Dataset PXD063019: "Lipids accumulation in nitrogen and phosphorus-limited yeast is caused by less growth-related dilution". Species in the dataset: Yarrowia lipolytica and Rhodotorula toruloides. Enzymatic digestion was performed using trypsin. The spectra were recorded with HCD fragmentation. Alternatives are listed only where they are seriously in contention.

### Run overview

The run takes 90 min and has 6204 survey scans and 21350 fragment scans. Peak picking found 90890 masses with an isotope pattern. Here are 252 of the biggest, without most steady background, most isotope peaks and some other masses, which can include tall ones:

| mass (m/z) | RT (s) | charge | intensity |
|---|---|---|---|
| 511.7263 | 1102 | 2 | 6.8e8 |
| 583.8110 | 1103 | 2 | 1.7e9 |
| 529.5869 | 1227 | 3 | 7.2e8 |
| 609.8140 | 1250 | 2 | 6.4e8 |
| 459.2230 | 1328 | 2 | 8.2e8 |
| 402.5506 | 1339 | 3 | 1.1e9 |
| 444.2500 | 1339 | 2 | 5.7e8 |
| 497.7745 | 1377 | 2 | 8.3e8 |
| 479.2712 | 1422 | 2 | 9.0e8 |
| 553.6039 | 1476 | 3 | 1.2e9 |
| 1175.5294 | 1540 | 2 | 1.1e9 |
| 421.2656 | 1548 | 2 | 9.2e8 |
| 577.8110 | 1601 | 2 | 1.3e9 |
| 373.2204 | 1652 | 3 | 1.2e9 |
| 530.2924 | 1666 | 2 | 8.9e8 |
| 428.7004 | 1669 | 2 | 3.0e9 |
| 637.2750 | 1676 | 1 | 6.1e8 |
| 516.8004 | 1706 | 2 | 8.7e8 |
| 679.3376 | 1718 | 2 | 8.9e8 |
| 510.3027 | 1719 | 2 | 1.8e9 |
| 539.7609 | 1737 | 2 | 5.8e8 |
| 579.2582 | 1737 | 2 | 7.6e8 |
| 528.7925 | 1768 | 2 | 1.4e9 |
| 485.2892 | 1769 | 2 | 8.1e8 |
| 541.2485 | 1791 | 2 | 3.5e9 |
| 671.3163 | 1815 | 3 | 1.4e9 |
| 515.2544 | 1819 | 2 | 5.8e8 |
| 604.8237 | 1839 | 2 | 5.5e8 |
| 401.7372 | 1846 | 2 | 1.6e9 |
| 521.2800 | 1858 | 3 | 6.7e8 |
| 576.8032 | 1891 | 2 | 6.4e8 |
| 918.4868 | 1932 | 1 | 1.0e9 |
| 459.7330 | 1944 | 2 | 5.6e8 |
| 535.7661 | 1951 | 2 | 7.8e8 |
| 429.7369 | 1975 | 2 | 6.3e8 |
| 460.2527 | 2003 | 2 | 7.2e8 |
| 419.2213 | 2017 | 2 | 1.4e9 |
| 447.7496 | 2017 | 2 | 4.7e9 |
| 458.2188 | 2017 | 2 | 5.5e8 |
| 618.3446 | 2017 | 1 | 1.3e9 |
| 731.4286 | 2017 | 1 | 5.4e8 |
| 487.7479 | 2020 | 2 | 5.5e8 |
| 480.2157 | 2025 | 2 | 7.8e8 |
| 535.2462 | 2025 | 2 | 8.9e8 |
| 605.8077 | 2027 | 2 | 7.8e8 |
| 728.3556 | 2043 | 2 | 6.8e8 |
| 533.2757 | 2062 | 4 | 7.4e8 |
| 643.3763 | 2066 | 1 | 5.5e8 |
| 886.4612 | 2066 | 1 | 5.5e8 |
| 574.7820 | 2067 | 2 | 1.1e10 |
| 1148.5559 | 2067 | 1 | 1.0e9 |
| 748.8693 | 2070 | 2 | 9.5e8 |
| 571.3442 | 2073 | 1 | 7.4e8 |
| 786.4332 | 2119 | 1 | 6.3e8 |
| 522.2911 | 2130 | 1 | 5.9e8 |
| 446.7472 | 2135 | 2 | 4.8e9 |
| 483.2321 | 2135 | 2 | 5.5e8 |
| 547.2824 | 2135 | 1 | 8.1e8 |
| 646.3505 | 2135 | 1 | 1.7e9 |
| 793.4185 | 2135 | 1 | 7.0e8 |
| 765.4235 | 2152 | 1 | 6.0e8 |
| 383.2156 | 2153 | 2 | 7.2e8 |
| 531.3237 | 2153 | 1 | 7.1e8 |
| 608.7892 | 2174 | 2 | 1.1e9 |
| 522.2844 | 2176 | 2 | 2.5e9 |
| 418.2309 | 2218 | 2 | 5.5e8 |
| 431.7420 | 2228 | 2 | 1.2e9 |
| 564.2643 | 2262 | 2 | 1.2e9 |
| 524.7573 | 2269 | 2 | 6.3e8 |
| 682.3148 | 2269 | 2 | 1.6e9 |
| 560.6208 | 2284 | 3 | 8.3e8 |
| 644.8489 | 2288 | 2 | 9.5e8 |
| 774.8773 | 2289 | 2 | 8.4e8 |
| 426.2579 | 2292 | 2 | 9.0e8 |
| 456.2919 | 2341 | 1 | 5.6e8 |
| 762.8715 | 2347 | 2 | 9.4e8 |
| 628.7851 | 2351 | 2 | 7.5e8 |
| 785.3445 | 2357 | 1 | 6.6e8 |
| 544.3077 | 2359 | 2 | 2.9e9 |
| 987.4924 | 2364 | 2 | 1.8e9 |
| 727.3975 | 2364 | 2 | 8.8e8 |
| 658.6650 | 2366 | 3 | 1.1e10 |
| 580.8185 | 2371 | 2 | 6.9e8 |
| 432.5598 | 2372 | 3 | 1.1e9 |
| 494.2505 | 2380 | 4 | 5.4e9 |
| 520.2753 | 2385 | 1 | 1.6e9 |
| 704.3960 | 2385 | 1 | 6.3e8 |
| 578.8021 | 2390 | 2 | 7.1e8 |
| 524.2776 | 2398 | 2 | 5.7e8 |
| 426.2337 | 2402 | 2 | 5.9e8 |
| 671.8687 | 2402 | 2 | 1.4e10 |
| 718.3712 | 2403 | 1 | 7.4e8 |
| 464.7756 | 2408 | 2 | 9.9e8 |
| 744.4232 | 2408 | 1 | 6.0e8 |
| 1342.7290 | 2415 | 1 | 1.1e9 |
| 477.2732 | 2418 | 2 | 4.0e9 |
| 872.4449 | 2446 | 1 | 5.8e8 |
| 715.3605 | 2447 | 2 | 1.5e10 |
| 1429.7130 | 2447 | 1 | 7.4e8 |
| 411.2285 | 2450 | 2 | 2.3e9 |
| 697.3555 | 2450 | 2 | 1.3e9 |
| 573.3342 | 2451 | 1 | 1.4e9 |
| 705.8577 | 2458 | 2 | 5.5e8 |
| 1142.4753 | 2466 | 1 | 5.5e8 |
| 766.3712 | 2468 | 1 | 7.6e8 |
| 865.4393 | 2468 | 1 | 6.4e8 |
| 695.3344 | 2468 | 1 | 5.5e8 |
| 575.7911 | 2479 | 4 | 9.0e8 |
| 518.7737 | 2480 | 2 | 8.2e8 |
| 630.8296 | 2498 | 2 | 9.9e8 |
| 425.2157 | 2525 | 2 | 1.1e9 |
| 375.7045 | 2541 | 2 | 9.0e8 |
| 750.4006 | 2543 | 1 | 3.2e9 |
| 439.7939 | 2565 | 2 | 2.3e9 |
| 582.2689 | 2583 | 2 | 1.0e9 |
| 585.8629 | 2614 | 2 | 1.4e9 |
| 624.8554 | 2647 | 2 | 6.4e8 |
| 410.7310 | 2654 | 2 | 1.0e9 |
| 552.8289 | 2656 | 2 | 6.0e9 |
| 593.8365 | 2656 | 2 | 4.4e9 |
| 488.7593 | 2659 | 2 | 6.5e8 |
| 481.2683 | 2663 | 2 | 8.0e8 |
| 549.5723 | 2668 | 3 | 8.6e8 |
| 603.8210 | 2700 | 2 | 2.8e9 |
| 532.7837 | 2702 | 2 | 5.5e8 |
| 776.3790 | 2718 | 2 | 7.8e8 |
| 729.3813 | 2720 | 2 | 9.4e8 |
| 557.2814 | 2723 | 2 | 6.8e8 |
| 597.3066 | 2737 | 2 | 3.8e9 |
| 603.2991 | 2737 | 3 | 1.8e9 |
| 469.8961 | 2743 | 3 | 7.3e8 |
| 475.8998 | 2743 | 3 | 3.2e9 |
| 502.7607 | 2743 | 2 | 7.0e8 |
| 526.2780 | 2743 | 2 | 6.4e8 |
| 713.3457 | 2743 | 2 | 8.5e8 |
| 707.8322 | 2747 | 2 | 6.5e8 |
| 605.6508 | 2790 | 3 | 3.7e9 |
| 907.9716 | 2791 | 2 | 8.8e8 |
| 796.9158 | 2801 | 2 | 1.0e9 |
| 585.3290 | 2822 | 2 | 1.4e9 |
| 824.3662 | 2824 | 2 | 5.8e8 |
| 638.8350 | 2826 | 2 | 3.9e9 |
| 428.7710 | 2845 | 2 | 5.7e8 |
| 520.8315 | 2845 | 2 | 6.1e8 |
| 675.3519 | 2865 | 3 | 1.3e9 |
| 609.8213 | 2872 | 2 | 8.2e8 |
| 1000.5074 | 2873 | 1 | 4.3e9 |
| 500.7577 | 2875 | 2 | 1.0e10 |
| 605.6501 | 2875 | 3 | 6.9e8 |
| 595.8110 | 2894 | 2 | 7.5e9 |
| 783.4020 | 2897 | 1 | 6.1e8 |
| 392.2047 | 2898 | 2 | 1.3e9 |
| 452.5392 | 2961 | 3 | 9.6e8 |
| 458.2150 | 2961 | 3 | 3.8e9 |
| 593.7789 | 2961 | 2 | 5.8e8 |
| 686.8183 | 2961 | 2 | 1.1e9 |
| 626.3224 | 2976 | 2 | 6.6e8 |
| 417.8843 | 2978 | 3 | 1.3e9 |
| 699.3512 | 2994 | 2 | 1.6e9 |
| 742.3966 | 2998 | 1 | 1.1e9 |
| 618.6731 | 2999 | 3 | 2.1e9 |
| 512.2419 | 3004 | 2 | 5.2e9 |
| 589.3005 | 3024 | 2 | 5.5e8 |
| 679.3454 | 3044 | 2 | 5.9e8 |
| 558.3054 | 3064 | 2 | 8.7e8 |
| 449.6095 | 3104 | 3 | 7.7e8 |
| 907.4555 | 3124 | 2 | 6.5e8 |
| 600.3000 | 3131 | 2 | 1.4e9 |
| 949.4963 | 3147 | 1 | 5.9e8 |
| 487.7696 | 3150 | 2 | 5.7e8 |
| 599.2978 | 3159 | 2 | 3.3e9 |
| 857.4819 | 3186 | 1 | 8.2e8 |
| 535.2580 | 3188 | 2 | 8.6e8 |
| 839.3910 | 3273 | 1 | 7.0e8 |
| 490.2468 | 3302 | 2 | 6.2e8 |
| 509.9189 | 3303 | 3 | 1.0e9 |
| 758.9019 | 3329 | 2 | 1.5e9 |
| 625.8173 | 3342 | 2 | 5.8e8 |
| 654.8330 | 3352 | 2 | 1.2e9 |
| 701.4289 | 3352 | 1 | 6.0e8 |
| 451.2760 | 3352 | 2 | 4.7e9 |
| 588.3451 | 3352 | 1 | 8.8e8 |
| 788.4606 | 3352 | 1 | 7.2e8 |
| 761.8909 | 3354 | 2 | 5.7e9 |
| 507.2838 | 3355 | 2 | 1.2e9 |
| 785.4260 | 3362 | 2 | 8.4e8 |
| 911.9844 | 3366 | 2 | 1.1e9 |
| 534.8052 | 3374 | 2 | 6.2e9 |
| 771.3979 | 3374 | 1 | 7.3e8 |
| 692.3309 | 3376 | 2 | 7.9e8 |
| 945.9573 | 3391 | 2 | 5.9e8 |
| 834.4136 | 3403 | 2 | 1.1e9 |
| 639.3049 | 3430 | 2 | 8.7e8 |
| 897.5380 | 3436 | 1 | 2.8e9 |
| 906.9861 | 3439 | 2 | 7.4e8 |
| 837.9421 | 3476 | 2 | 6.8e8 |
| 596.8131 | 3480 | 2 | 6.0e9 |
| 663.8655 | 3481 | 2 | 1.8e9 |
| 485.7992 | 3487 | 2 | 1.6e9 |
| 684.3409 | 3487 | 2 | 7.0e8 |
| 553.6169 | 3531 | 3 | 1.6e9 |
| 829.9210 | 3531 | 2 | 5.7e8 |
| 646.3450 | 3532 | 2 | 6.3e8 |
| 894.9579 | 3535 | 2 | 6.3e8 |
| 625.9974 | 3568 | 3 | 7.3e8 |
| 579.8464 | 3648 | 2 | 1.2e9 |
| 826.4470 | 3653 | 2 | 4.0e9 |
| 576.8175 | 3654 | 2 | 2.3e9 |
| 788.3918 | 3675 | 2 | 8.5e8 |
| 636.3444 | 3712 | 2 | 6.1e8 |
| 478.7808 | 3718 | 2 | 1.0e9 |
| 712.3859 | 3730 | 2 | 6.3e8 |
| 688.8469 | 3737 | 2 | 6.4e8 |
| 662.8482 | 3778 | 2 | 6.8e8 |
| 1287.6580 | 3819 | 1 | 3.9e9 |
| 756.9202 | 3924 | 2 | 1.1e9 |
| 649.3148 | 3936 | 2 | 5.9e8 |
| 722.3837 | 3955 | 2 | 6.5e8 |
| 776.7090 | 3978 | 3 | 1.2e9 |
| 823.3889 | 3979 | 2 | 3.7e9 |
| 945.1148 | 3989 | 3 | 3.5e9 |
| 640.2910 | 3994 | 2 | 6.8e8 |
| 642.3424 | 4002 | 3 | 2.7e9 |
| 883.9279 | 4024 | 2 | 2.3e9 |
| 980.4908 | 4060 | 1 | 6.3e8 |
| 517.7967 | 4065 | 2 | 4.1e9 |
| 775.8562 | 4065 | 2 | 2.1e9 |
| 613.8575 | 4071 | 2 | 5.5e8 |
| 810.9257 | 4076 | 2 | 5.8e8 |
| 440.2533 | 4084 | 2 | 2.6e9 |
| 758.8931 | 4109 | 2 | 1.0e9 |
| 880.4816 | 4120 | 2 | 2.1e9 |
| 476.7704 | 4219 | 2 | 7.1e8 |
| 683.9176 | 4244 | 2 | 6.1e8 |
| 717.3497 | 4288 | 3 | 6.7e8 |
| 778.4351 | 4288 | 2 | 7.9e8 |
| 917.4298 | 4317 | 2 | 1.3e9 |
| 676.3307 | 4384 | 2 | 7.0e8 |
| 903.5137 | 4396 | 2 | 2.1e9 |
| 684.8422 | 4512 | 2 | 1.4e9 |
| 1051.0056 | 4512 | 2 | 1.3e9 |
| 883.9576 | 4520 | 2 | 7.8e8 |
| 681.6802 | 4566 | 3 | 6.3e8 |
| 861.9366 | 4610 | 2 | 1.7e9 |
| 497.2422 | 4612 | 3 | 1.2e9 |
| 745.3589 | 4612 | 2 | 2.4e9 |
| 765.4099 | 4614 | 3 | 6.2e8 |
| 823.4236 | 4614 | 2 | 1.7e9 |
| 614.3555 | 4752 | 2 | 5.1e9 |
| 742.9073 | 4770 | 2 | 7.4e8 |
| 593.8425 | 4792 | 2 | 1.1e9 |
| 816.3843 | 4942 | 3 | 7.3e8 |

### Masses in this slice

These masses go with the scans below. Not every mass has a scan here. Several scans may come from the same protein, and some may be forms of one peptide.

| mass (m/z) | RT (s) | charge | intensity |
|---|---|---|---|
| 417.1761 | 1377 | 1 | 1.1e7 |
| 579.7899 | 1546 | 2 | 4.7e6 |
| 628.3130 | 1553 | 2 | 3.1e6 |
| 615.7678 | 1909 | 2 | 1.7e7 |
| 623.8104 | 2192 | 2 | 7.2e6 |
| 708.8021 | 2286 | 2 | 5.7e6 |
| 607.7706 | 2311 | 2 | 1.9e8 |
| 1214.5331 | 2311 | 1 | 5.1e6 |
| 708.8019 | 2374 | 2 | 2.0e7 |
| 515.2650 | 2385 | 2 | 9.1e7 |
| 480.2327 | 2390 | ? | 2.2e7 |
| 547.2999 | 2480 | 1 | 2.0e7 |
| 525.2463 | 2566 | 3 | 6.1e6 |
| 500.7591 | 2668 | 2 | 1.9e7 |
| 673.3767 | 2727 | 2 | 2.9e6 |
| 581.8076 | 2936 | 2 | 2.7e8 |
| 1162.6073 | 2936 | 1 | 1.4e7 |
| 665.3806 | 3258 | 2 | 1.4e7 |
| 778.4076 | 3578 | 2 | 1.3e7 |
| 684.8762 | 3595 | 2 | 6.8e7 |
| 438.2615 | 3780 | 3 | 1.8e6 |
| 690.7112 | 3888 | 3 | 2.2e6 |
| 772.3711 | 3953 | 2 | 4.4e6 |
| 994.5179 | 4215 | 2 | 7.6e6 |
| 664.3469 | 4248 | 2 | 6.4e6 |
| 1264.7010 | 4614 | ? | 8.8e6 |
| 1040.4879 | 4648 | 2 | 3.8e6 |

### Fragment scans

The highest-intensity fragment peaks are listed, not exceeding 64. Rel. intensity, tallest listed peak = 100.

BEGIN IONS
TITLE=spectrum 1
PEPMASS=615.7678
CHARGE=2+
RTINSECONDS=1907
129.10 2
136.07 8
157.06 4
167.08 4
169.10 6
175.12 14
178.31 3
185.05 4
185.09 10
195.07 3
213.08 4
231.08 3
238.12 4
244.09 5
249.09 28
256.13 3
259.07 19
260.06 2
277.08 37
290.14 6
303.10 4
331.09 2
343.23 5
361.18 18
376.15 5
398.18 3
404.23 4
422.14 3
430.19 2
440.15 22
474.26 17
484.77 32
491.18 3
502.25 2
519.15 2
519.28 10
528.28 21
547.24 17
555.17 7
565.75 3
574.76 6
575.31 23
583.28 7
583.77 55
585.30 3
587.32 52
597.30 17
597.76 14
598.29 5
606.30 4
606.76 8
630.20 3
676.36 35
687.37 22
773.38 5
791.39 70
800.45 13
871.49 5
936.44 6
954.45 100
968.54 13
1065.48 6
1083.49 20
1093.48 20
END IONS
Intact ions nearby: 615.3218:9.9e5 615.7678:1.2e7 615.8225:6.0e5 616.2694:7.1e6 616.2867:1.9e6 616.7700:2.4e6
Fragment assignments: {"175.12": "y1 +R", "290.14": "y2 +D", "361.18": "y3 +A", "474.26": "y4 +L", "575.31": "y5 +T", "676.36": "y6 +T", "791.39": "y7 +D", "954.45": "y8 +Y", "1083.49": "y9 +E", "277.08": "b2 +M[+15.9949]E", "440.15": "b3 +Y", "555.17": "b4 +D", "773.38": "y7-H2O", "936.44": "y8-H2O", "1065.48": "y9-H2O", "213.08": "b2-CH4SO", "259.07": "b2-H2O", "376.15": "b3-CH4SO", "422.14": "b3-H2O", "491.18": "b4-CH4SO", "249.09": "a2", "583.77": "prec-CH4SO++", "606.76": "prec-H2O++", "136.07": "imm. Y"}
Leading candidate: M[+15.9949]EYDTTLADR
P(correct): 99%
Protein: Peptidase family M1-domain containing protein (AAT19DRAFT_11011, A0A2S9ZYN5)

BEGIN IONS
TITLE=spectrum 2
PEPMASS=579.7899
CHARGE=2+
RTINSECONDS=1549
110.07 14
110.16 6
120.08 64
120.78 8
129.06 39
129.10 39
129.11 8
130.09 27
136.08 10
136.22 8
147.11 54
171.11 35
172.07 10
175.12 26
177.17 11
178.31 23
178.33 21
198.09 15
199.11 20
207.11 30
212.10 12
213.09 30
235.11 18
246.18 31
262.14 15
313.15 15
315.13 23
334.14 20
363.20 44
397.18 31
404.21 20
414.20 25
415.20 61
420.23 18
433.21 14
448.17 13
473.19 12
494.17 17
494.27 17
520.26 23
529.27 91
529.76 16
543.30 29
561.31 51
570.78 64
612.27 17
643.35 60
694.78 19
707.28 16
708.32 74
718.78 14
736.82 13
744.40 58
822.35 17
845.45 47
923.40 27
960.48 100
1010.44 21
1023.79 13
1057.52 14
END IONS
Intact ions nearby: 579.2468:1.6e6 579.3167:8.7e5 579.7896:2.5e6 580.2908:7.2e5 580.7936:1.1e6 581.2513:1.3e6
Fragment assignments: {"175.12": "y1 +R", "643.35": "y6", "744.40": "y7 +T", "845.45": "y8 +T", "960.48": "y9 +D", "1057.52": "y10 +P", "529.27": "y10++", "199.11": "b2 +TP", "520.26": "y10-H2O++", "612.27": "b6-H2O", "171.11": "a2", "570.78": "prec-H2O++", "313.15": "int(TNP)", "414.20": "int(TTNP)"}
Leading candidate: TPDTTNPSLGR
P(correct): 99%
Protein: Hsp90 protein-domain containing protein (AAT19DRAFT_11492, A0A2S9ZWY4)

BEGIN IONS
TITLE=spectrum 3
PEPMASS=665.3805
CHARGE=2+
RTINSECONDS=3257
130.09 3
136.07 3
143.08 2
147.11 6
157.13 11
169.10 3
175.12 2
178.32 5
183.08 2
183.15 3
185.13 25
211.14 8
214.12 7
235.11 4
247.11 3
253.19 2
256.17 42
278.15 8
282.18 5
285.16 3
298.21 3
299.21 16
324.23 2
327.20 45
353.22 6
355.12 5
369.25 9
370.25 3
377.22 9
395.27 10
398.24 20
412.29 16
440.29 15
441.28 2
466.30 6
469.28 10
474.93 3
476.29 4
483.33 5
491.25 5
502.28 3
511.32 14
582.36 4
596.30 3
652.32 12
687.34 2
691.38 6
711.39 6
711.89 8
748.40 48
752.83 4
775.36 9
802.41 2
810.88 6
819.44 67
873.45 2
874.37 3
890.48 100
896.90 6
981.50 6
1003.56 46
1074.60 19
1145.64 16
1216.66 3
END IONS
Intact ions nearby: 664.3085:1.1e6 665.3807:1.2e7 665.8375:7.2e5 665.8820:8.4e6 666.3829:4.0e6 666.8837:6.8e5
Fragment assignments: {"147.11": "y1 +K", "278.15": "y2 +M", "377.22": "y3 +V", "476.29": "y4 +V", "691.38": "y6 +NT", "748.40": "y7 +G", "819.44": "y8 +A", "890.48": "y9 +A", "1003.56": "y10 +L", "502.28": "y10++", "1074.60": "y11 +A", "1145.64": "y12 +A", "185.13": "b2 +LA", "256.17": "b3 +A", "327.20": "b4 +A", "440.29": "b5 +L", "511.32": "b6 +A", "582.36": "b7 +A", "130.09": "y1-NH3", "802.41": "y8-NH3", "873.45": "y9-NH3", "157.13": "a2", "299.21": "a4", "412.29": "a5", "483.33": "a6", "143.08": "int(AA)", "214.12": "int(AAA)"}
Leading candidate: LAAALAAGNTVVMK
P(correct): 99%
Protein: Succinate-semialdehyde dehydrogenase (RHTO0S_04e07118g, A0A061AY13)

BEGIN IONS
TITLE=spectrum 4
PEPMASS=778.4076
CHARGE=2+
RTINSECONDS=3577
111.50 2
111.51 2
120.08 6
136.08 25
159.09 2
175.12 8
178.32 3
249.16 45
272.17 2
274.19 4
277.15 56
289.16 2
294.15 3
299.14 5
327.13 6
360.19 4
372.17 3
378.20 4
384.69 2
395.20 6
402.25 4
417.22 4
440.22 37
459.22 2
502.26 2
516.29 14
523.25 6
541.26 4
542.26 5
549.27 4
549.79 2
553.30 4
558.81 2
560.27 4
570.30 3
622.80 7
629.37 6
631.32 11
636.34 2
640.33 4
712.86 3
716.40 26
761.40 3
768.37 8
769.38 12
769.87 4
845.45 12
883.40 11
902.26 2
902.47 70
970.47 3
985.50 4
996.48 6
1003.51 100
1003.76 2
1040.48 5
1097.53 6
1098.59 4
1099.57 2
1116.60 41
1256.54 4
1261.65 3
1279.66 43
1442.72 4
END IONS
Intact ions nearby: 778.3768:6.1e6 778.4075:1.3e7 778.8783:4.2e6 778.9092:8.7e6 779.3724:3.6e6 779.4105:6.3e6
Fragment assignments: {"175.12": "y1 +R", "274.19": "y2 +V", "402.25": "y3 +Q", "516.29": "y4 +N", "629.37": "y5 +L", "716.40": "y6 +S", "845.45": "y7 +E", "902.47": "y8 +G", "1003.51": "y9 +T", "502.26": "y9++", "1116.60": "y10 +L", "1279.66": "y11 +Y", "640.33": "y11++", "1442.72": "y12 +Y", "277.15": "b2 +IY", "440.22": "b3 +Y", "553.30": "b4 +L", "985.50": "y9-H2O", "1098.59": "y10-H2O", "1099.57": "y10-NH3", "549.79": "y10-H2O++", "1261.65": "y11-H2O", "631.32": "y11-H2O++", "712.86": "y12-H2O++", "636.34": "b5-H2O", "249.16": "a2", "299.14": "int(YY-CO)", "327.13": "int(YY)", "360.19": "int(YLT-H2O)", "378.20": "int(YLT)", "541.26": "int(YYLT)", "136.08": "imm. Y"}
Leading candidate: IYYLTGESLNQVR
P(correct): 99%
Protein: Hsp90 protein-domain containing protein (AAT19DRAFT_11492, A0A2S9ZWY4)

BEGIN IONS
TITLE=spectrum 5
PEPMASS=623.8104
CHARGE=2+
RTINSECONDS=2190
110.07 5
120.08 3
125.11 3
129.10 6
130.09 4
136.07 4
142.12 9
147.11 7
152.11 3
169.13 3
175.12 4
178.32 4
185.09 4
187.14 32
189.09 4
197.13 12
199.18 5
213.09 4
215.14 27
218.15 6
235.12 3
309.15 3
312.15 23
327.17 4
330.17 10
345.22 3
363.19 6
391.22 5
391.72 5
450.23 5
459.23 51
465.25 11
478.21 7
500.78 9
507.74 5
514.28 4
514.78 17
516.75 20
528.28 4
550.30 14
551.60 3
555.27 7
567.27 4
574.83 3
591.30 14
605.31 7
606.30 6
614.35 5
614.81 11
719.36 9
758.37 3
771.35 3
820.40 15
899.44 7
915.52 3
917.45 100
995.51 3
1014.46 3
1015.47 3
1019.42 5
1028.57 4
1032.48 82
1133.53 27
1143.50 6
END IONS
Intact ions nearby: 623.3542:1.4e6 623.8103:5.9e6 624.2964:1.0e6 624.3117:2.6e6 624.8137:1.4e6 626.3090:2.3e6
Fragment assignments: {"147.11": "y1 +K", "363.19": "y3 +SE", "478.21": "y4 +D", "591.30": "y5 +L", "719.36": "y6 +Q", "820.40": "y7 +T", "917.45": "y8 +P", "459.23": "y8++", "1032.48": "y9 +D", "516.75": "y9++", "1133.53": "y10 +T", "567.27": "y10++", "215.14": "b2 +LT", "330.17": "b3 +D", "129.10": "y1-H2O", "130.09": "y1-NH3", "899.44": "y8-H2O", "450.23": "y8-H2O++", "1014.46": "y9-H2O", "507.74": "y9-H2O++", "197.13": "b2-H2O", "312.15": "b3-H2O", "187.14": "a2", "185.09": "int(DP-CO)", "213.09": "int(DP)", "309.15": "int(PTQ-H2O)", "327.17": "int(PTQ)", "555.27": "int(PTQLD)", "1015.47": "y9-H2O isotope"}
Leading candidate: LTDPTQLDSEK
P(correct): 99%
Protein: Hsp90 protein-domain containing protein (AAT19DRAFT_11492, A0A2S9ZWY4)

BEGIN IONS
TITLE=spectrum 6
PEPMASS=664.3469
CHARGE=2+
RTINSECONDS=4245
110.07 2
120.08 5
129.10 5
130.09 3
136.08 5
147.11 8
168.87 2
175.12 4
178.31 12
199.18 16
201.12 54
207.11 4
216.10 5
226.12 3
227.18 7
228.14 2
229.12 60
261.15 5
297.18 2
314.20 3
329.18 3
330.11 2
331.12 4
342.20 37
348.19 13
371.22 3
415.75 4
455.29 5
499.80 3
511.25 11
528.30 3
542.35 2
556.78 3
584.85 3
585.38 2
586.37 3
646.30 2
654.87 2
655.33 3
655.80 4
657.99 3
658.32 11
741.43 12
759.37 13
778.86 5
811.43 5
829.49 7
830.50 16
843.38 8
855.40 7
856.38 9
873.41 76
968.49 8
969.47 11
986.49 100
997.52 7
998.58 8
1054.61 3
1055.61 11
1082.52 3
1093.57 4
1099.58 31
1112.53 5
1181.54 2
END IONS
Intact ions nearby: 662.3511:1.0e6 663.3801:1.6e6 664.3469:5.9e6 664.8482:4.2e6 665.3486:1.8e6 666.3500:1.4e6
Fragment assignments: {"147.11": "y1 +K", "261.15": "y2 +N", "348.19": "y3 +S", "511.25": "y4 +Y", "658.32": "y5 +F", "759.37": "y6 +T", "873.41": "y7 +N", "986.49": "y8 +I", "1099.58": "y9 +I", "229.12": "b2 +DL", "342.20": "b3 +I", "455.29": "b4 +I", "129.10": "y1-H2O", "130.09": "y1-NH3", "855.40": "y7-H2O", "856.38": "y7-NH3", "968.49": "y8-H2O", "969.47": "y8-NH3", "201.12": "a2", "314.20": "a3", "199.18": "int(LI-CO)", "216.10": "int(NT)", "227.18": "int(LI)", "228.14": "int(IN)", "329.18": "int(INT)", "120.08": "imm. F", "136.08": "imm. Y"}
Leading candidate: DLIINTFYSNK
P(correct): 99%
Protein: Hsp90 protein-domain containing protein (AAT19DRAFT_11492, A0A2S9ZWY4)

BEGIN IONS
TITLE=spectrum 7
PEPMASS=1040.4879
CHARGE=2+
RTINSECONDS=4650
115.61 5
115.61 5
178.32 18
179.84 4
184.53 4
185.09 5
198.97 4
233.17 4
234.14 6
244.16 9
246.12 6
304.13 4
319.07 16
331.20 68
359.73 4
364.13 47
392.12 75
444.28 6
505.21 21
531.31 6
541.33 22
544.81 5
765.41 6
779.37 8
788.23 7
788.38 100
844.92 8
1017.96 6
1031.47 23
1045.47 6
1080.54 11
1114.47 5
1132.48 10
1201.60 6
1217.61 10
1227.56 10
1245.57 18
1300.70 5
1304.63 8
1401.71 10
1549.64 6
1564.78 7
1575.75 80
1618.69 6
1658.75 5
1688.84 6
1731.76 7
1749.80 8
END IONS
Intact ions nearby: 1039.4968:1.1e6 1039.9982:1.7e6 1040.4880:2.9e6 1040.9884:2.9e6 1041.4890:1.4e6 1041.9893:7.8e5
Fragment assignments: {"234.14": "y2 +SK", "331.20": "y3 +P", "444.28": "y4 +L", "531.31": "y5 +S", "765.41": "y7 +SF", "1080.54": "y10 +SDL", "1217.61": "y11 +H", "1304.63": "y12 +S", "1575.75": "y15 +PSS", "788.38": "y15++", "1688.84": "y16 +I", "844.92": "y16++", "392.12": "b2 +C[+125.0477]Y", "505.21": "b3 +I", "779.37": "y15-H2O++", "1731.76": "b15-H2O", "364.13": "a2", "1031.47": "prec-H2O++", "185.09": "int(PS)"}
Leading candidate: C[+125.0477]YIPSSSHSDLSFSLPSK
P(correct): 99%
Protein: Peptidase family M1-domain containing protein (AAT19DRAFT_11011, A0A2S9ZYN5)

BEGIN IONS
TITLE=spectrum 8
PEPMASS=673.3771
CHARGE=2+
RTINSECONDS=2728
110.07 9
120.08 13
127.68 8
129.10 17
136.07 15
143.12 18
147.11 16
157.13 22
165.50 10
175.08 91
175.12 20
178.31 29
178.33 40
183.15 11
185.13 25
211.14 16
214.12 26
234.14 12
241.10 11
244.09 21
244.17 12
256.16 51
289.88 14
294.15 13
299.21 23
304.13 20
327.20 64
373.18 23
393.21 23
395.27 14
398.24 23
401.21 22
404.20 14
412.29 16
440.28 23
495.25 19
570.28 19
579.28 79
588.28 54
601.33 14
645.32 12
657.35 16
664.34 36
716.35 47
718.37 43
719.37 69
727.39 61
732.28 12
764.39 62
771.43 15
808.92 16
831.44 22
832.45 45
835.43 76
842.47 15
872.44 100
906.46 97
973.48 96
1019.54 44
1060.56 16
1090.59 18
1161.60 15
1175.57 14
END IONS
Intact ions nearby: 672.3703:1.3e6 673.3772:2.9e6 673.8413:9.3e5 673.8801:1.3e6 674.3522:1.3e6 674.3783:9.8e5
Against scan 3, this peptide measures about 15.99 Da heavier. Shared peaks include that scan's b2, b3, b4, b5 and y1. Shifted by that mass: scan 3's y2 to 294.15, y3 to 393.21, y7 to 764.39, y8 to 835.43, y9 to 906.46.
Fragment assignments: {"147.11": "y1 +K", "294.15": "y2 +M[+15.9949]", "393.21": "y3 +V", "764.39": "y7", "835.43": "y8 +A", "906.46": "y9 +A", "1019.54": "y10 +L", "1090.59": "y11 +A", "185.13": "b2 +LA", "256.16": "b3 +A", "327.20": "b4 +A", "440.28": "b5 +L", "129.10": "y1-H2O", "771.43": "y8-CH4SO", "842.47": "y9-CH4SO", "157.13": "a2", "299.21": "a4", "412.29": "a5", "214.12": "int(AAA)"}
Leading candidate: LAAALAAGNTVVM[+15.9949]K
P(correct): 99%
Protein: Succinate-semialdehyde dehydrogenase (RHTO0S_04e07118g, A0A061AY13)

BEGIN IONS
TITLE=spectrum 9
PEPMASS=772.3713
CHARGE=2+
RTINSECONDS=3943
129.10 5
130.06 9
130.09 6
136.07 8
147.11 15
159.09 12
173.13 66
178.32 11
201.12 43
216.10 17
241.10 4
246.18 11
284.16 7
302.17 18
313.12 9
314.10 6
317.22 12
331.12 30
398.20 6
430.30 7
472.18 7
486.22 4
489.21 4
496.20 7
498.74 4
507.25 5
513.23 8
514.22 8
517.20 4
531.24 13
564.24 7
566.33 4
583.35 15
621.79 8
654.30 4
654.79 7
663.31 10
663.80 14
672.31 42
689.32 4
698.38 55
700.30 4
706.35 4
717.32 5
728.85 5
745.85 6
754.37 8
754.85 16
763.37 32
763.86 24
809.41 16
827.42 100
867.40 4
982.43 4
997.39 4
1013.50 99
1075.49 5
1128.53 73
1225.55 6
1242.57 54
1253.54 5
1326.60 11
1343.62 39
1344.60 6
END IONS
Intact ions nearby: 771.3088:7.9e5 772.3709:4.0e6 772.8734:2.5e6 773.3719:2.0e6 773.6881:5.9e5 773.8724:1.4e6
Fragment assignments: {"147.11": "y1 +K", "246.18": "y2 +V", "317.22": "y3 +A", "430.30": "y4 +L", "583.35": "y5 +H[+15.9949]", "698.38": "y6 +D", "827.42": "y7 +E", "1013.50": "y8 +W", "507.25": "y8++", "1128.53": "y9 +D", "1242.57": "y10 +N", "621.79": "y10++", "1343.62": "y11 +T", "672.31": "y11++", "728.85": "y12++ +L", "201.12": "b2 +SL", "302.17": "b3 +T", "531.24": "b5 +ND", "717.32": "b6 +W", "129.10": "y1-H2O", "130.09": "y1-NH3", "566.33": "y5-NH3", "809.41": "y7-H2O", "498.74": "y8-NH3++", "1225.55": "y10-NH3", "1326.60": "y11-NH3", "663.31": "y11-H2O++", "663.80": "y11-NH3++", "284.16": "b3-H2O", "398.20": "b4-H2O", "513.23": "b5-H2O", "514.22": "b5-NH3", "700.30": "b6-NH3", "173.13": "a2", "689.32": "a6", "763.37": "prec-H2O++", "763.86": "prec-NH3++", "216.10": "int(TN)", "313.12": "int(TND-H2O)", "331.12": "int(TND)", "517.20": "int(TNDW)", "159.09": "imm. W"}
Leading candidate: SLTNDWEDH[+15.9949]LAVK
P(correct): 90%
Protein: Hsp90 protein-domain containing protein (AAT19DRAFT_11492, A0A2S9ZWY4)

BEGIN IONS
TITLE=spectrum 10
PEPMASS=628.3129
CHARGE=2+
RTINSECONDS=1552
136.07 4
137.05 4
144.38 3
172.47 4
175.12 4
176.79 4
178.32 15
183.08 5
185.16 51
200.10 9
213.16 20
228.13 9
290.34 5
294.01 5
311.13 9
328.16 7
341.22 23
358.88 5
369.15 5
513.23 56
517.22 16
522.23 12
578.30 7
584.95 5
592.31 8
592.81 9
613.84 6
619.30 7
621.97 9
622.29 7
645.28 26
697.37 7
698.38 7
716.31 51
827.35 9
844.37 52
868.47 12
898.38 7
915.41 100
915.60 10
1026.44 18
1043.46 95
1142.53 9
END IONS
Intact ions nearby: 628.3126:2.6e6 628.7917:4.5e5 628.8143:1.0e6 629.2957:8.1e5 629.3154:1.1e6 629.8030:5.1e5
Fragment assignments: {"175.12": "y1 +R", "517.22": "y3 +NC[+125.0477]", "645.28": "y4 +Q", "716.31": "y5 +A", "844.37": "y6 +Q", "915.41": "y7 +A", "1043.46": "y8 +Q", "522.23": "y8++", "1142.53": "y9 +V", "213.16": "b2 +IV", "341.22": "b3 +Q", "827.35": "y6-NH3", "898.38": "y7-NH3", "1026.44": "y8-NH3", "185.16": "a2", "619.30": "prec-H2O++", "200.10": "int(QA)", "228.13": "int(VQ)", "328.16": "int(QAQ)"}
Leading candidate: IVQAQAQNC[+125.0477]R
P(correct): 99%
Protein: BY PROTMAP: gi|472582587|gb|EMS20265.1| WD repeat protein [Rhodosporidium toruloides NP11] gi|647399093|emb|CDR43533.1| RHTO0S08e02740g1_1 [Rhodosporidium toruloides] (FGENESH: predicted gene_5.367, A0A0K3CIB8)

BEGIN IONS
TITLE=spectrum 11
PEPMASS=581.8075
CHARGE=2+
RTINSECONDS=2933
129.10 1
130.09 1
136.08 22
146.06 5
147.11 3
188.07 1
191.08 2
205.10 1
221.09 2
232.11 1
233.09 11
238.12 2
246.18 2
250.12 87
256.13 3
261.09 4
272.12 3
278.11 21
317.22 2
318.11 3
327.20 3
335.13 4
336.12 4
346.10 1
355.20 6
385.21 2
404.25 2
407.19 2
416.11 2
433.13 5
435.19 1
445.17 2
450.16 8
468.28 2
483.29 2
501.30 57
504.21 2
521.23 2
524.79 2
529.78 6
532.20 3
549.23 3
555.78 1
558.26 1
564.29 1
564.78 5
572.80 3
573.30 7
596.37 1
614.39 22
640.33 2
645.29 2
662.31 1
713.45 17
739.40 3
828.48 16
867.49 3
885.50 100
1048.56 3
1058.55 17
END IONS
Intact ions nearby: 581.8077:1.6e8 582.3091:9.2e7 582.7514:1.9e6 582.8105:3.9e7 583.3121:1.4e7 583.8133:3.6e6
Fragment assignments: {"147.11": "y1 +K", "246.18": "y2 +V", "317.22": "y3 +A", "404.25": "y4 +S", "501.30": "y5 +P", "614.39": "y6 +I", "713.45": "y7 +V", "828.48": "y8 +D", "885.50": "y9 +G", "1048.56": "y10 +Y", "524.79": "y10++", "278.11": "b2 +NY", "335.13": "b3 +G", "450.16": "b4 +D", "549.23": "b5 +V", "662.31": "b6 +I", "129.10": "y1-H2O", "130.09": "y1-NH3", "483.29": "y5-H2O", "596.37": "y6-H2O", "867.49": "y9-H2O", "261.09": "b2-NH3", "318.11": "b3-NH3", "433.13": "b4-NH3", "532.20": "b5-NH3", "645.29": "b6-NH3", "250.12": "a2", "521.23": "a5", "572.80": "prec-H2O++", "573.30": "prec-NH3++", "221.09": "int(YG)", "238.12": "int(PSA-H2O)", "256.13": "int(PSA)", "272.12": "int(GDV)", "336.12": "int(YGD)", "355.20": "int(PSAV)", "385.21": "int(GDVI)", "435.19": "int(YGDV)", "136.08": "imm. Y"}
Leading candidate: NYGDVIPSAVK
P(correct): 99%
Protein: Succinate-semialdehyde dehydrogenase (RHTO0S_04e07118g, A0A061AY13)

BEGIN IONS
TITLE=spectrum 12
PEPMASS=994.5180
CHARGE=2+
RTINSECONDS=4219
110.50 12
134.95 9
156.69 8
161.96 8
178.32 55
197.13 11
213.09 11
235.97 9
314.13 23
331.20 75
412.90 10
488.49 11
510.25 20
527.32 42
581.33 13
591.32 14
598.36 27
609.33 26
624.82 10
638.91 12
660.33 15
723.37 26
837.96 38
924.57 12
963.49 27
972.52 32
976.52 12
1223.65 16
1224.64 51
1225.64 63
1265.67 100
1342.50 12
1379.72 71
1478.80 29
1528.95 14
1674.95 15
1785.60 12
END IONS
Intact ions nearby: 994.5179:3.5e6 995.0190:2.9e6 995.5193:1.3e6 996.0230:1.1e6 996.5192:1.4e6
Fragment assignments: {"331.20": "y3 +PSK", "527.32": "y5 +PV", "598.36": "y6 +A", "1265.67": "y13", "1379.72": "y14 +N", "837.96": "y17++ +PVV", "314.13": "b3 +TPD", "510.25": "b5 +PV", "609.33": "b6 +V", "723.37": "b7 +N", "581.33": "y6-NH3", "197.13": "int(PV)", "213.09": "int(PD)"}
Leading candidate: TPDPVVNPEDLAAAAPVPSK
P(correct): 90%
Protein: Hypoxia induced protein conserved region-domain containing protein (FGENESH: predicted gene_3.285, A0A0K3CAR5)

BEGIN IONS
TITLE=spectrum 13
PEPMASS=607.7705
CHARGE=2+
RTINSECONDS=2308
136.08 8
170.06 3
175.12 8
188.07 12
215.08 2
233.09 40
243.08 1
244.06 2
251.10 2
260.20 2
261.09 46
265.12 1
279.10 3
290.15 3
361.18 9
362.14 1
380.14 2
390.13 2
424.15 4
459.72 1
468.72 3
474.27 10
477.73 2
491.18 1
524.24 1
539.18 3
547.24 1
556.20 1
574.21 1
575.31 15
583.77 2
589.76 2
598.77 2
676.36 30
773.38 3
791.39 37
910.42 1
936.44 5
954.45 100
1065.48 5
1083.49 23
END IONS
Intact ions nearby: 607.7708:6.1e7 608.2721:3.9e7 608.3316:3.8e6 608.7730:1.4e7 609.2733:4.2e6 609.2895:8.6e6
Relative to scan 1, this peptide measures about 15.99 Da lighter. Recurring here: that scan's y2, y3, y4, y5, y6, y7, y8 and y9. Shifted by that mass: scan 1's b2 to 261.09, b3 to 424.15, b4 to 539.18.
Fragment assignments: {"175.12": "y1 +R", "290.15": "y2 +D", "361.18": "y3 +A", "474.27": "y4 +L", "575.31": "y5 +T", "676.36": "y6 +T", "791.39": "y7 +D", "954.45": "y8 +Y", "477.73": "y8++", "1083.49": "y9 +E", "261.09": "b2 +ME", "424.15": "b3 +Y", "539.18": "b4 +D", "773.38": "y7-H2O", "936.44": "y8-H2O", "468.72": "y8-H2O++", "1065.48": "y9-H2O", "243.08": "b2-H2O", "233.09": "a2", "598.77": "prec-H2O++", "251.10": "int(YD-CO)", "279.10": "int(YD)", "362.14": "int(YDT-H2O)", "380.14": "int(YDT)", "136.08": "imm. Y"}
Leading candidate: MEYDTTLADR
P(correct): 99%
Protein: Peptidase family M1-domain containing protein (AAT19DRAFT_11011, A0A2S9ZYN5)

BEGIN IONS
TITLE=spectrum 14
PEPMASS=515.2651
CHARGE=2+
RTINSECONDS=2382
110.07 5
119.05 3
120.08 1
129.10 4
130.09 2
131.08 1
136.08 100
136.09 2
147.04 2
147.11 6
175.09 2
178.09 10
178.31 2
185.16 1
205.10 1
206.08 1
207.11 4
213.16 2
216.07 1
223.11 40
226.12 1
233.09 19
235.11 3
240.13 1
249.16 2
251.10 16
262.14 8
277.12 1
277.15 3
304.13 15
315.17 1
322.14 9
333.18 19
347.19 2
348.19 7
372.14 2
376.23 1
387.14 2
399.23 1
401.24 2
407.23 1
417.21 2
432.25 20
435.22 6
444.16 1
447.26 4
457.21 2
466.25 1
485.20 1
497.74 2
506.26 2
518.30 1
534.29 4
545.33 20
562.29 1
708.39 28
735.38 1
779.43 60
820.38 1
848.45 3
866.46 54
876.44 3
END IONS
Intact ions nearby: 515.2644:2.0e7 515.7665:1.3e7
Fragment assignments: {"147.11": "y1 +K", "262.14": "y2 +D", "333.18": "y3 +A", "432.25": "y4 +V", "545.33": "y5 +L", "708.39": "y6 +Y", "779.43": "y7 +A", "866.46": "y8 +S", "251.10": "b2 +YS", "322.14": "b3 +A", "485.20": "b4 +Y", "129.10": "y1-H2O", "130.09": "y1-NH3", "315.17": "y3-H2O", "848.45": "y8-H2O", "233.09": "b2-H2O", "304.13": "b3-H2O", "223.11": "a2", "457.21": "a4", "506.26": "prec-H2O++", "185.16": "int(LV-CO)", "207.11": "int(AY-CO)", "213.16": "int(LV)", "235.11": "int(AY)", "249.16": "int(YL-CO)", "277.15": "int(YL)", "348.19": "int(AYL)", "376.23": "int(YLV)", "399.23": "int(LVAD)", "435.22": "int(SAYL)", "447.26": "int(AYLV)", "136.08": "imm. Y"}
Leading candidate: YSAYLVADK
P(correct): 99%
Protein: Hsp90 protein-domain containing protein (AAT19DRAFT_11492, A0A2S9ZWY4)

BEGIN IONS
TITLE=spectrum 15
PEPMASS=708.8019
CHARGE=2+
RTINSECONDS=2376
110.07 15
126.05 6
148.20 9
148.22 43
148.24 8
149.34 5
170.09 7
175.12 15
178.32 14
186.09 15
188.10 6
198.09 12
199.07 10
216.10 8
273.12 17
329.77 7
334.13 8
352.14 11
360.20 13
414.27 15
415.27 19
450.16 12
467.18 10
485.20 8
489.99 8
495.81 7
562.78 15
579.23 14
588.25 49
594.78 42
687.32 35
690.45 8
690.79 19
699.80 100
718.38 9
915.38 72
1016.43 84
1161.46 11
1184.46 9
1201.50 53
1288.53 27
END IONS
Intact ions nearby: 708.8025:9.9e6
Fragment assignments: {"175.12": "y1 +R", "360.20": "y3 +AN", "588.25": "y4 +C[+125.0477]", "687.32": "y5 +V", "915.38": "y6 +C[+125.0477]", "1016.43": "y7 +T", "1201.50": "y9 +GQ", "1288.53": "y10 +S", "216.10": "b2 +QS", "273.12": "b3 +G", "198.09": "b2-H2O", "199.07": "b2-NH3", "485.20": "b5-NH3", "188.10": "a2", "699.80": "prec-H2O++", "186.09": "int(GQ)"}
Leading candidate: QSGQTC[+125.0477]VC[+125.0477]ANR
P(correct): 99%
Protein: Succinate-semialdehyde dehydrogenase (RHTO0S_04e07118g, A0A061AY13)

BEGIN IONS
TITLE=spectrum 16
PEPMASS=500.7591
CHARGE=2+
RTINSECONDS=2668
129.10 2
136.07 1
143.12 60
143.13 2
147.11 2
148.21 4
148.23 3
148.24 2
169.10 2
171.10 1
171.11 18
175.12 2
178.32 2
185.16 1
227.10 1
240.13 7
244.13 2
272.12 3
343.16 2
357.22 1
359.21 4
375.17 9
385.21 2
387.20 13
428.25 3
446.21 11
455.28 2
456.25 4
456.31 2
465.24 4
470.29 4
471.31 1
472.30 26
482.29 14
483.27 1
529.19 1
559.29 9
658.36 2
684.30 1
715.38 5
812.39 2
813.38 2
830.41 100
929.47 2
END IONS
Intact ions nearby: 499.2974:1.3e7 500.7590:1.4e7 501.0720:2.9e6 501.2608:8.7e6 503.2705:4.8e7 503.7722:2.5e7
Fragment assignments: {"147.11": "y1 +K", "375.17": "y2 +C[+125.0477]", "446.21": "y3 +A", "559.29": "y4 +I", "658.36": "y5 +V", "715.38": "y6 +G", "830.41": "y7 +N[+0.9840]", "929.47": "y8 +V", "465.24": "y8++", "171.11": "b2 +AV", "343.16": "b4 +N[+0.9840]G", "129.10": "y1-H2O", "813.38": "y7-NH3", "143.12": "a2", "272.12": "int(VN[+0.9840]G)", "385.21": "int(N[+0.9840]GVI)"}
Leading candidate: AVN[+0.9840]GVIAC[+125.0477]K
P(correct): 99%
Protein: Succinate-semialdehyde dehydrogenase (RHTO0S_04e07118g, A0A061AY13)

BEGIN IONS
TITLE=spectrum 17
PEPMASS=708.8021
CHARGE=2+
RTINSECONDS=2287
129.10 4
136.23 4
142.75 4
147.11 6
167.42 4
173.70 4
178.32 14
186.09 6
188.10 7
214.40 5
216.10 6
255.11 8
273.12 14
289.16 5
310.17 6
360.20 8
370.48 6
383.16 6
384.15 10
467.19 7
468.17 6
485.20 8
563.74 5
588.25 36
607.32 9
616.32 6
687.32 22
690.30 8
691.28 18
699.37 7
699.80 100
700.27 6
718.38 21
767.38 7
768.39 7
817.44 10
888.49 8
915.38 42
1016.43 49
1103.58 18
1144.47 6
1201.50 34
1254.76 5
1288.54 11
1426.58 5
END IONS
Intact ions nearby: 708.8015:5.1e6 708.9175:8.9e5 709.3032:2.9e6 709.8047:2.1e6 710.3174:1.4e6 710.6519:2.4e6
Same precursor as scan 15. The peaks in common include that scan's b3, y3, y4, y5, y6, y7, y9 and y10.
Fragment assignments: {"289.16": "y2 +NR", "360.20": "y3 +A", "588.25": "y4 +C[+125.0477]", "687.32": "y5 +V", "915.38": "y6 +C[+125.0477]", "1016.43": "y7 +T", "1144.47": "y8 +Q", "1201.50": "y9 +G", "1288.54": "y10 +S", "216.10": "b2 +QS", "273.12": "b3 +G", "563.74": "y8-H2O++", "255.11": "b3-H2O", "383.16": "b4-H2O", "384.15": "b4-NH3", "485.20": "b5-NH3", "188.10": "a2", "699.80": "prec-H2O++", "186.09": "int(GQ)"}
Leading candidate: QSGQTC[+125.0477]VC[+125.0477]ANR
P(correct): 99%
Protein: Succinate-semialdehyde dehydrogenase (RHTO0S_04e07118g, A0A061AY13)

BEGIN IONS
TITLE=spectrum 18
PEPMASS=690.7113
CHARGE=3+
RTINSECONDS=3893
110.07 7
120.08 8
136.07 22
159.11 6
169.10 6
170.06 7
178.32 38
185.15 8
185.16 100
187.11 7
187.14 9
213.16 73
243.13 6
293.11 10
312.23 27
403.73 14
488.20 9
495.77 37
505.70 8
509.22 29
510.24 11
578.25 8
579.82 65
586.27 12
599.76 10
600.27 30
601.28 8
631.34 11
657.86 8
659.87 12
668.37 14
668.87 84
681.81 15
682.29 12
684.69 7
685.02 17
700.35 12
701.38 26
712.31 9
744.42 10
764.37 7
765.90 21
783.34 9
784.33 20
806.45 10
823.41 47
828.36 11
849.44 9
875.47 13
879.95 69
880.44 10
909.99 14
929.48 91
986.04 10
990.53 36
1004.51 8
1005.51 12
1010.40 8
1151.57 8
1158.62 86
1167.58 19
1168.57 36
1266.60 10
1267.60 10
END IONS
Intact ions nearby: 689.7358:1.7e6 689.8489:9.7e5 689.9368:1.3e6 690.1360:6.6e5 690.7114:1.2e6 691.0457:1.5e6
Fragment assignments: {"806.45": "y7", "403.73": "y7++", "990.53": "y9 +PS", "495.77": "y9++", "1158.62": "y11 +PA", "579.82": "y11++", "657.86": "y13++ +GV", "701.38": "y14++ +S", "765.90": "y15++ +E", "823.41": "y16++ +D", "879.95": "y17++ +I", "929.48": "y18++ +V", "213.16": "b2 +VI", "312.23": "b3 +V", "875.47": "y8-H2O", "185.16": "a2", "169.10": "int(PA)", "120.08": "imm. F"}
Leading candidate: VIVIDESGVPAPSPFSATRK
P(correct): 99%
Protein: RHTO0S02e04148g1_1 (RHTO0S_02e04148g, A0A061AG91)

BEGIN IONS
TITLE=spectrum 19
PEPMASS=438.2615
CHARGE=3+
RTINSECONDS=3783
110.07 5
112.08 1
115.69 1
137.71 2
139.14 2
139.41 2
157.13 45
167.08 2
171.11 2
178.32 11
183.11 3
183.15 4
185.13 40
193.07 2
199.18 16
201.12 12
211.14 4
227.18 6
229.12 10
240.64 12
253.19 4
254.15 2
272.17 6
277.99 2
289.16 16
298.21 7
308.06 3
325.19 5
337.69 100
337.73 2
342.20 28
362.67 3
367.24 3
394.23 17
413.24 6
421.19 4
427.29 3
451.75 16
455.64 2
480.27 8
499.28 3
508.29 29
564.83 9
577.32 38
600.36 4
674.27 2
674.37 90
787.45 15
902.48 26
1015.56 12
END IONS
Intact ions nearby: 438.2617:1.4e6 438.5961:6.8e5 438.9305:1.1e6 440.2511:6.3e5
Fragment assignments: {"272.17": "y2 +PR", "480.27": "y4 +HA", "240.64": "y4++", "577.32": "y5 +P", "289.16": "y5++", "674.37": "y6 +P", "337.69": "y6++", "787.45": "y7 +L", "394.23": "y7++", "902.48": "y8 +D", "451.75": "y8++", "1015.56": "y9 +L", "508.29": "y9++", "564.83": "y10++ +I", "185.13": "b2 +LA", "298.21": "b3 +I", "499.28": "y9-H2O++", "157.13": "a2", "183.15": "int(LP-CO)", "199.18": "int(IL-CO)", "201.12": "int(LD-CO)", "211.14": "int(LP)", "227.18": "int(IL)", "229.12": "int(LD)", "342.20": "int(ILD)", "413.24": "int(AILD)", "110.07": "imm. H"}
Leading candidate: LAILDLPPHAPR
P(correct): 99%
Protein: BY PROTMAP: gi|472584205|gb|EMS21811.1| GMP synthase [Rhodosporidium toruloides NP11] gi|647394469|emb|CDR35699.1| RHTO0S01e05160g1_1 [Rhodosporidium toruloides] (FGENESH: predicted gene_10.130, A0A0K3CL65)

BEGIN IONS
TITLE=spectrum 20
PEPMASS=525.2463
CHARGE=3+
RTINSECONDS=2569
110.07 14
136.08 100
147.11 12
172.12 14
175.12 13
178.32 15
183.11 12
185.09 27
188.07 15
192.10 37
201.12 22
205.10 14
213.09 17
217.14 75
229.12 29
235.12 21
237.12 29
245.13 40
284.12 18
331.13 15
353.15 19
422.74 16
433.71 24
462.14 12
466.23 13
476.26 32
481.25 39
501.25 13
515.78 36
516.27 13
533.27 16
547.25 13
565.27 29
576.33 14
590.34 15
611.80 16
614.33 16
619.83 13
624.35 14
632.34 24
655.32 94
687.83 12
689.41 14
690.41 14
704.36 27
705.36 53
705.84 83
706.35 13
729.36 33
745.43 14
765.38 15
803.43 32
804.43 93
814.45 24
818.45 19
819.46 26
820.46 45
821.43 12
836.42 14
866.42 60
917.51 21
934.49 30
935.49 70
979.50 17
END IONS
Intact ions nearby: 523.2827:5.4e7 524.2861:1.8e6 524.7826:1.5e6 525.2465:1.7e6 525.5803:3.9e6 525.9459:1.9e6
Fragment assignments: {"175.12": "y1 +R", "501.25": "y3 +YY", "614.33": "y4 +L", "729.36": "y5 +D", "866.42": "y6 +H", "433.71": "y6++", "979.50": "y7 +I", "611.80": "y9++ +NE", "655.32": "y10++ +S", "705.84": "y11++ +T", "481.25": "y7-H2O++", "237.12": "a2", "331.13": "int(SNE)", "110.07": "imm. H", "136.08": "imm. Y"}
Leading candidate: YTSNEIHDLYYR
P(correct): 99%
Protein: Extracellular metalloproteinase (FGENESH: predicted gene_2.342, A0A0K3C9K7)

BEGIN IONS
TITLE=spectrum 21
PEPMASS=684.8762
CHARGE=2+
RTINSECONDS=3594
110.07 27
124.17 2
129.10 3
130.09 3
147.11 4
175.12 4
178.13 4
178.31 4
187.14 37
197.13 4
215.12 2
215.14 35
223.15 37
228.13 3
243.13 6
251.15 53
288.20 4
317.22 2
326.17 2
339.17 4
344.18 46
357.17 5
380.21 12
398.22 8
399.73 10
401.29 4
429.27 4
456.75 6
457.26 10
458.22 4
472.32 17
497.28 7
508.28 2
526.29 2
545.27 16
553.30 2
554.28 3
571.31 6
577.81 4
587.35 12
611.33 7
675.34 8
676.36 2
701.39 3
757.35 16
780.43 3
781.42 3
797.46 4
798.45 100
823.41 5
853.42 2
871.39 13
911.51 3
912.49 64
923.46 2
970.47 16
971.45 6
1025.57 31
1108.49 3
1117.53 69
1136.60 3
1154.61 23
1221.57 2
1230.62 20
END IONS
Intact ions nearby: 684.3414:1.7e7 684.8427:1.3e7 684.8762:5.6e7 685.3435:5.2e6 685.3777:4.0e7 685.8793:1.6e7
Fragment assignments: {"175.12": "y1 +R", "288.20": "y2 +I", "401.29": "y3 +I", "472.32": "y4 +A", "587.35": "y5 +N[+0.9840]", "701.39": "y6 +N", "798.45": "y7 +P", "399.73": "y7++", "912.49": "y8 +N", "456.75": "y8++", "1025.57": "y9 +I", "1154.61": "y10 +E", "577.81": "y10++", "215.14": "b2 +TL", "344.18": "b3 +E", "457.26": "b4 +I", "571.31": "b5 +N", "781.42": "y7-NH3", "1136.60": "y10-H2O", "197.13": "b2-H2O", "326.17": "b3-H2O", "554.28": "b5-NH3", "187.14": "a2", "429.27": "a4", "676.36": "prec-NH3++", "228.13": "int(IN)", "243.13": "int(LE)", "339.17": "int(EIN-H2O)", "357.17": "int(EIN)"}
Leading candidate: TLEINPNN[+0.9840]AIIR
P(correct): 98%
Protein: Hsp90 protein-domain containing protein (AAT19DRAFT_11492, A0A2S9ZWY4)

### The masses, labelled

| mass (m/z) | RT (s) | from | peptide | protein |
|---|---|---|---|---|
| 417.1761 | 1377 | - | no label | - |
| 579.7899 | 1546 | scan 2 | TPDTTNPSLGR | Hsp90 protein-domain containing protein (A0A2S9ZWY4) |
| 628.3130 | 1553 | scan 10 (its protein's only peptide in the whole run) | IVQAQAQNC[+125.0477]R | BY PROTMAP: gi|472582587|gb|EMS20265.1| WD repeat protein [Rhodosporidium toruloides NP11] gi|647399093|emb|CDR43533.1| RHTO0S08e02740g1_1 [Rhodosporidium toruloides] (A0A0K3CIB8) (rests on one peptide) |
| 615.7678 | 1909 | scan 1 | M[+15.9949]EYDTTLADR | Peptidase family M1-domain containing protein (A0A2S9ZYN5) |
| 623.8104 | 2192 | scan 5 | LTDPTQLDSEK | Hsp90 protein-domain containing protein (A0A2S9ZWY4) |
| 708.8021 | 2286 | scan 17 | QSGQTC[+125.0477]VC[+125.0477]ANR | Succinate-semialdehyde dehydrogenase (A0A061AY13) |
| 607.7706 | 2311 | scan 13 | MEYDTTLADR | Peptidase family M1-domain containing protein (A0A2S9ZYN5) |
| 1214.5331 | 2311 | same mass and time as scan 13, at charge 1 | MEYDTTLADR | Peptidase family M1-domain containing protein (A0A2S9ZYN5) |
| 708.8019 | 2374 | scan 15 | QSGQTC[+125.0477]VC[+125.0477]ANR | Succinate-semialdehyde dehydrogenase (A0A061AY13) |
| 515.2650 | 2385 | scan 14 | YSAYLVADK | Hsp90 protein-domain containing protein (A0A2S9ZWY4) |
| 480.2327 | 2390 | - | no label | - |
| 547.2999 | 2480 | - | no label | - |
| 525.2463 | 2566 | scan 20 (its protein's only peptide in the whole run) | YTSNEIHDLYYR | Extracellular metalloproteinase (A0A0K3C9K7) (rests on one peptide) |
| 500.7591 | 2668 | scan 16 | AVN[+0.9840]GVIAC[+125.0477]K | Succinate-semialdehyde dehydrogenase (A0A061AY13) |
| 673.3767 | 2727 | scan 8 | LAAALAAGNTVVM[+15.9949]K | Succinate-semialdehyde dehydrogenase (A0A061AY13) |
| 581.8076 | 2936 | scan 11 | NYGDVIPSAVK | Succinate-semialdehyde dehydrogenase (A0A061AY13) |
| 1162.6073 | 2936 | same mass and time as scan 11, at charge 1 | NYGDVIPSAVK | Succinate-semialdehyde dehydrogenase (A0A061AY13) |
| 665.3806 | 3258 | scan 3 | LAAALAAGNTVVMK | Succinate-semialdehyde dehydrogenase (A0A061AY13) |
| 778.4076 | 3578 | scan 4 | IYYLTGESLNQVR | Hsp90 protein-domain containing protein (A0A2S9ZWY4) |
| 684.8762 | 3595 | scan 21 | TLEINPNN[+0.9840]AIIR | Hsp90 protein-domain containing protein (A0A2S9ZWY4) |
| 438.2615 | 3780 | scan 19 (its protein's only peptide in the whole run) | LAILDLPPHAPR | BY PROTMAP: gi|472584205|gb|EMS21811.1| GMP synthase [Rhodosporidium toruloides NP11] gi|647394469|emb|CDR35699.1| RHTO0S01e05160g1_1 [Rhodosporidium toruloides] (A0A0K3CL65) (rests on one peptide) |
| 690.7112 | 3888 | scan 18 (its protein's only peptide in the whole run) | VIVIDESGVPAPSPFSATRK | RHTO0S02e04148g1_1 (A0A061AG91) (rests on one peptide) |
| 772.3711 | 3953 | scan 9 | SLTNDWEDH[+15.9949]LAVK | Hsp90 protein-domain containing protein (A0A2S9ZWY4) |
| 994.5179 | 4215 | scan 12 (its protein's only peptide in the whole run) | TPDPVVNPEDLAAAAPVPSK | Hypoxia induced protein conserved region-domain containing protein (A0A0K3CAR5) (rests on one peptide) |
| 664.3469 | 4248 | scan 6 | DLIINTFYSNK | Hsp90 protein-domain containing protein (A0A2S9ZWY4) |
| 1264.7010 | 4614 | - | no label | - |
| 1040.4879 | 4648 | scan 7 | C[+125.0477]YIPSSSHSDLSFSLPSK | Peptidase family M1-domain containing protein (A0A2S9ZYN5) |

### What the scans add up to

- Scans 1, 7 and 13: 2 peptides of Peptidase family M1-domain containing protein (AAT19DRAFT_11011, A0A2S9ZYN5). These scans cover residues 67-84 and 476-485 of its 636 residues.
- Scans 2, 4, 5, 6, 9, 14 and 21: 7 peptides of Hsp90 protein-domain containing protein (AAT19DRAFT_11492, A0A2S9ZWY4). These scans cover residues 116-126, 149-159, 224-232, 258-268, 382-394, 558-570 and 700-711 of its 797 residues.
- Scans 3, 8, 11, 15, 16 and 17: 4 peptides of Succinate-semialdehyde dehydrogenase (RHTO0S_04e07118g, A0A061AY13). These scans cover residues 180-190, 221-234, 329-337 and 340-350 of its 538 residues.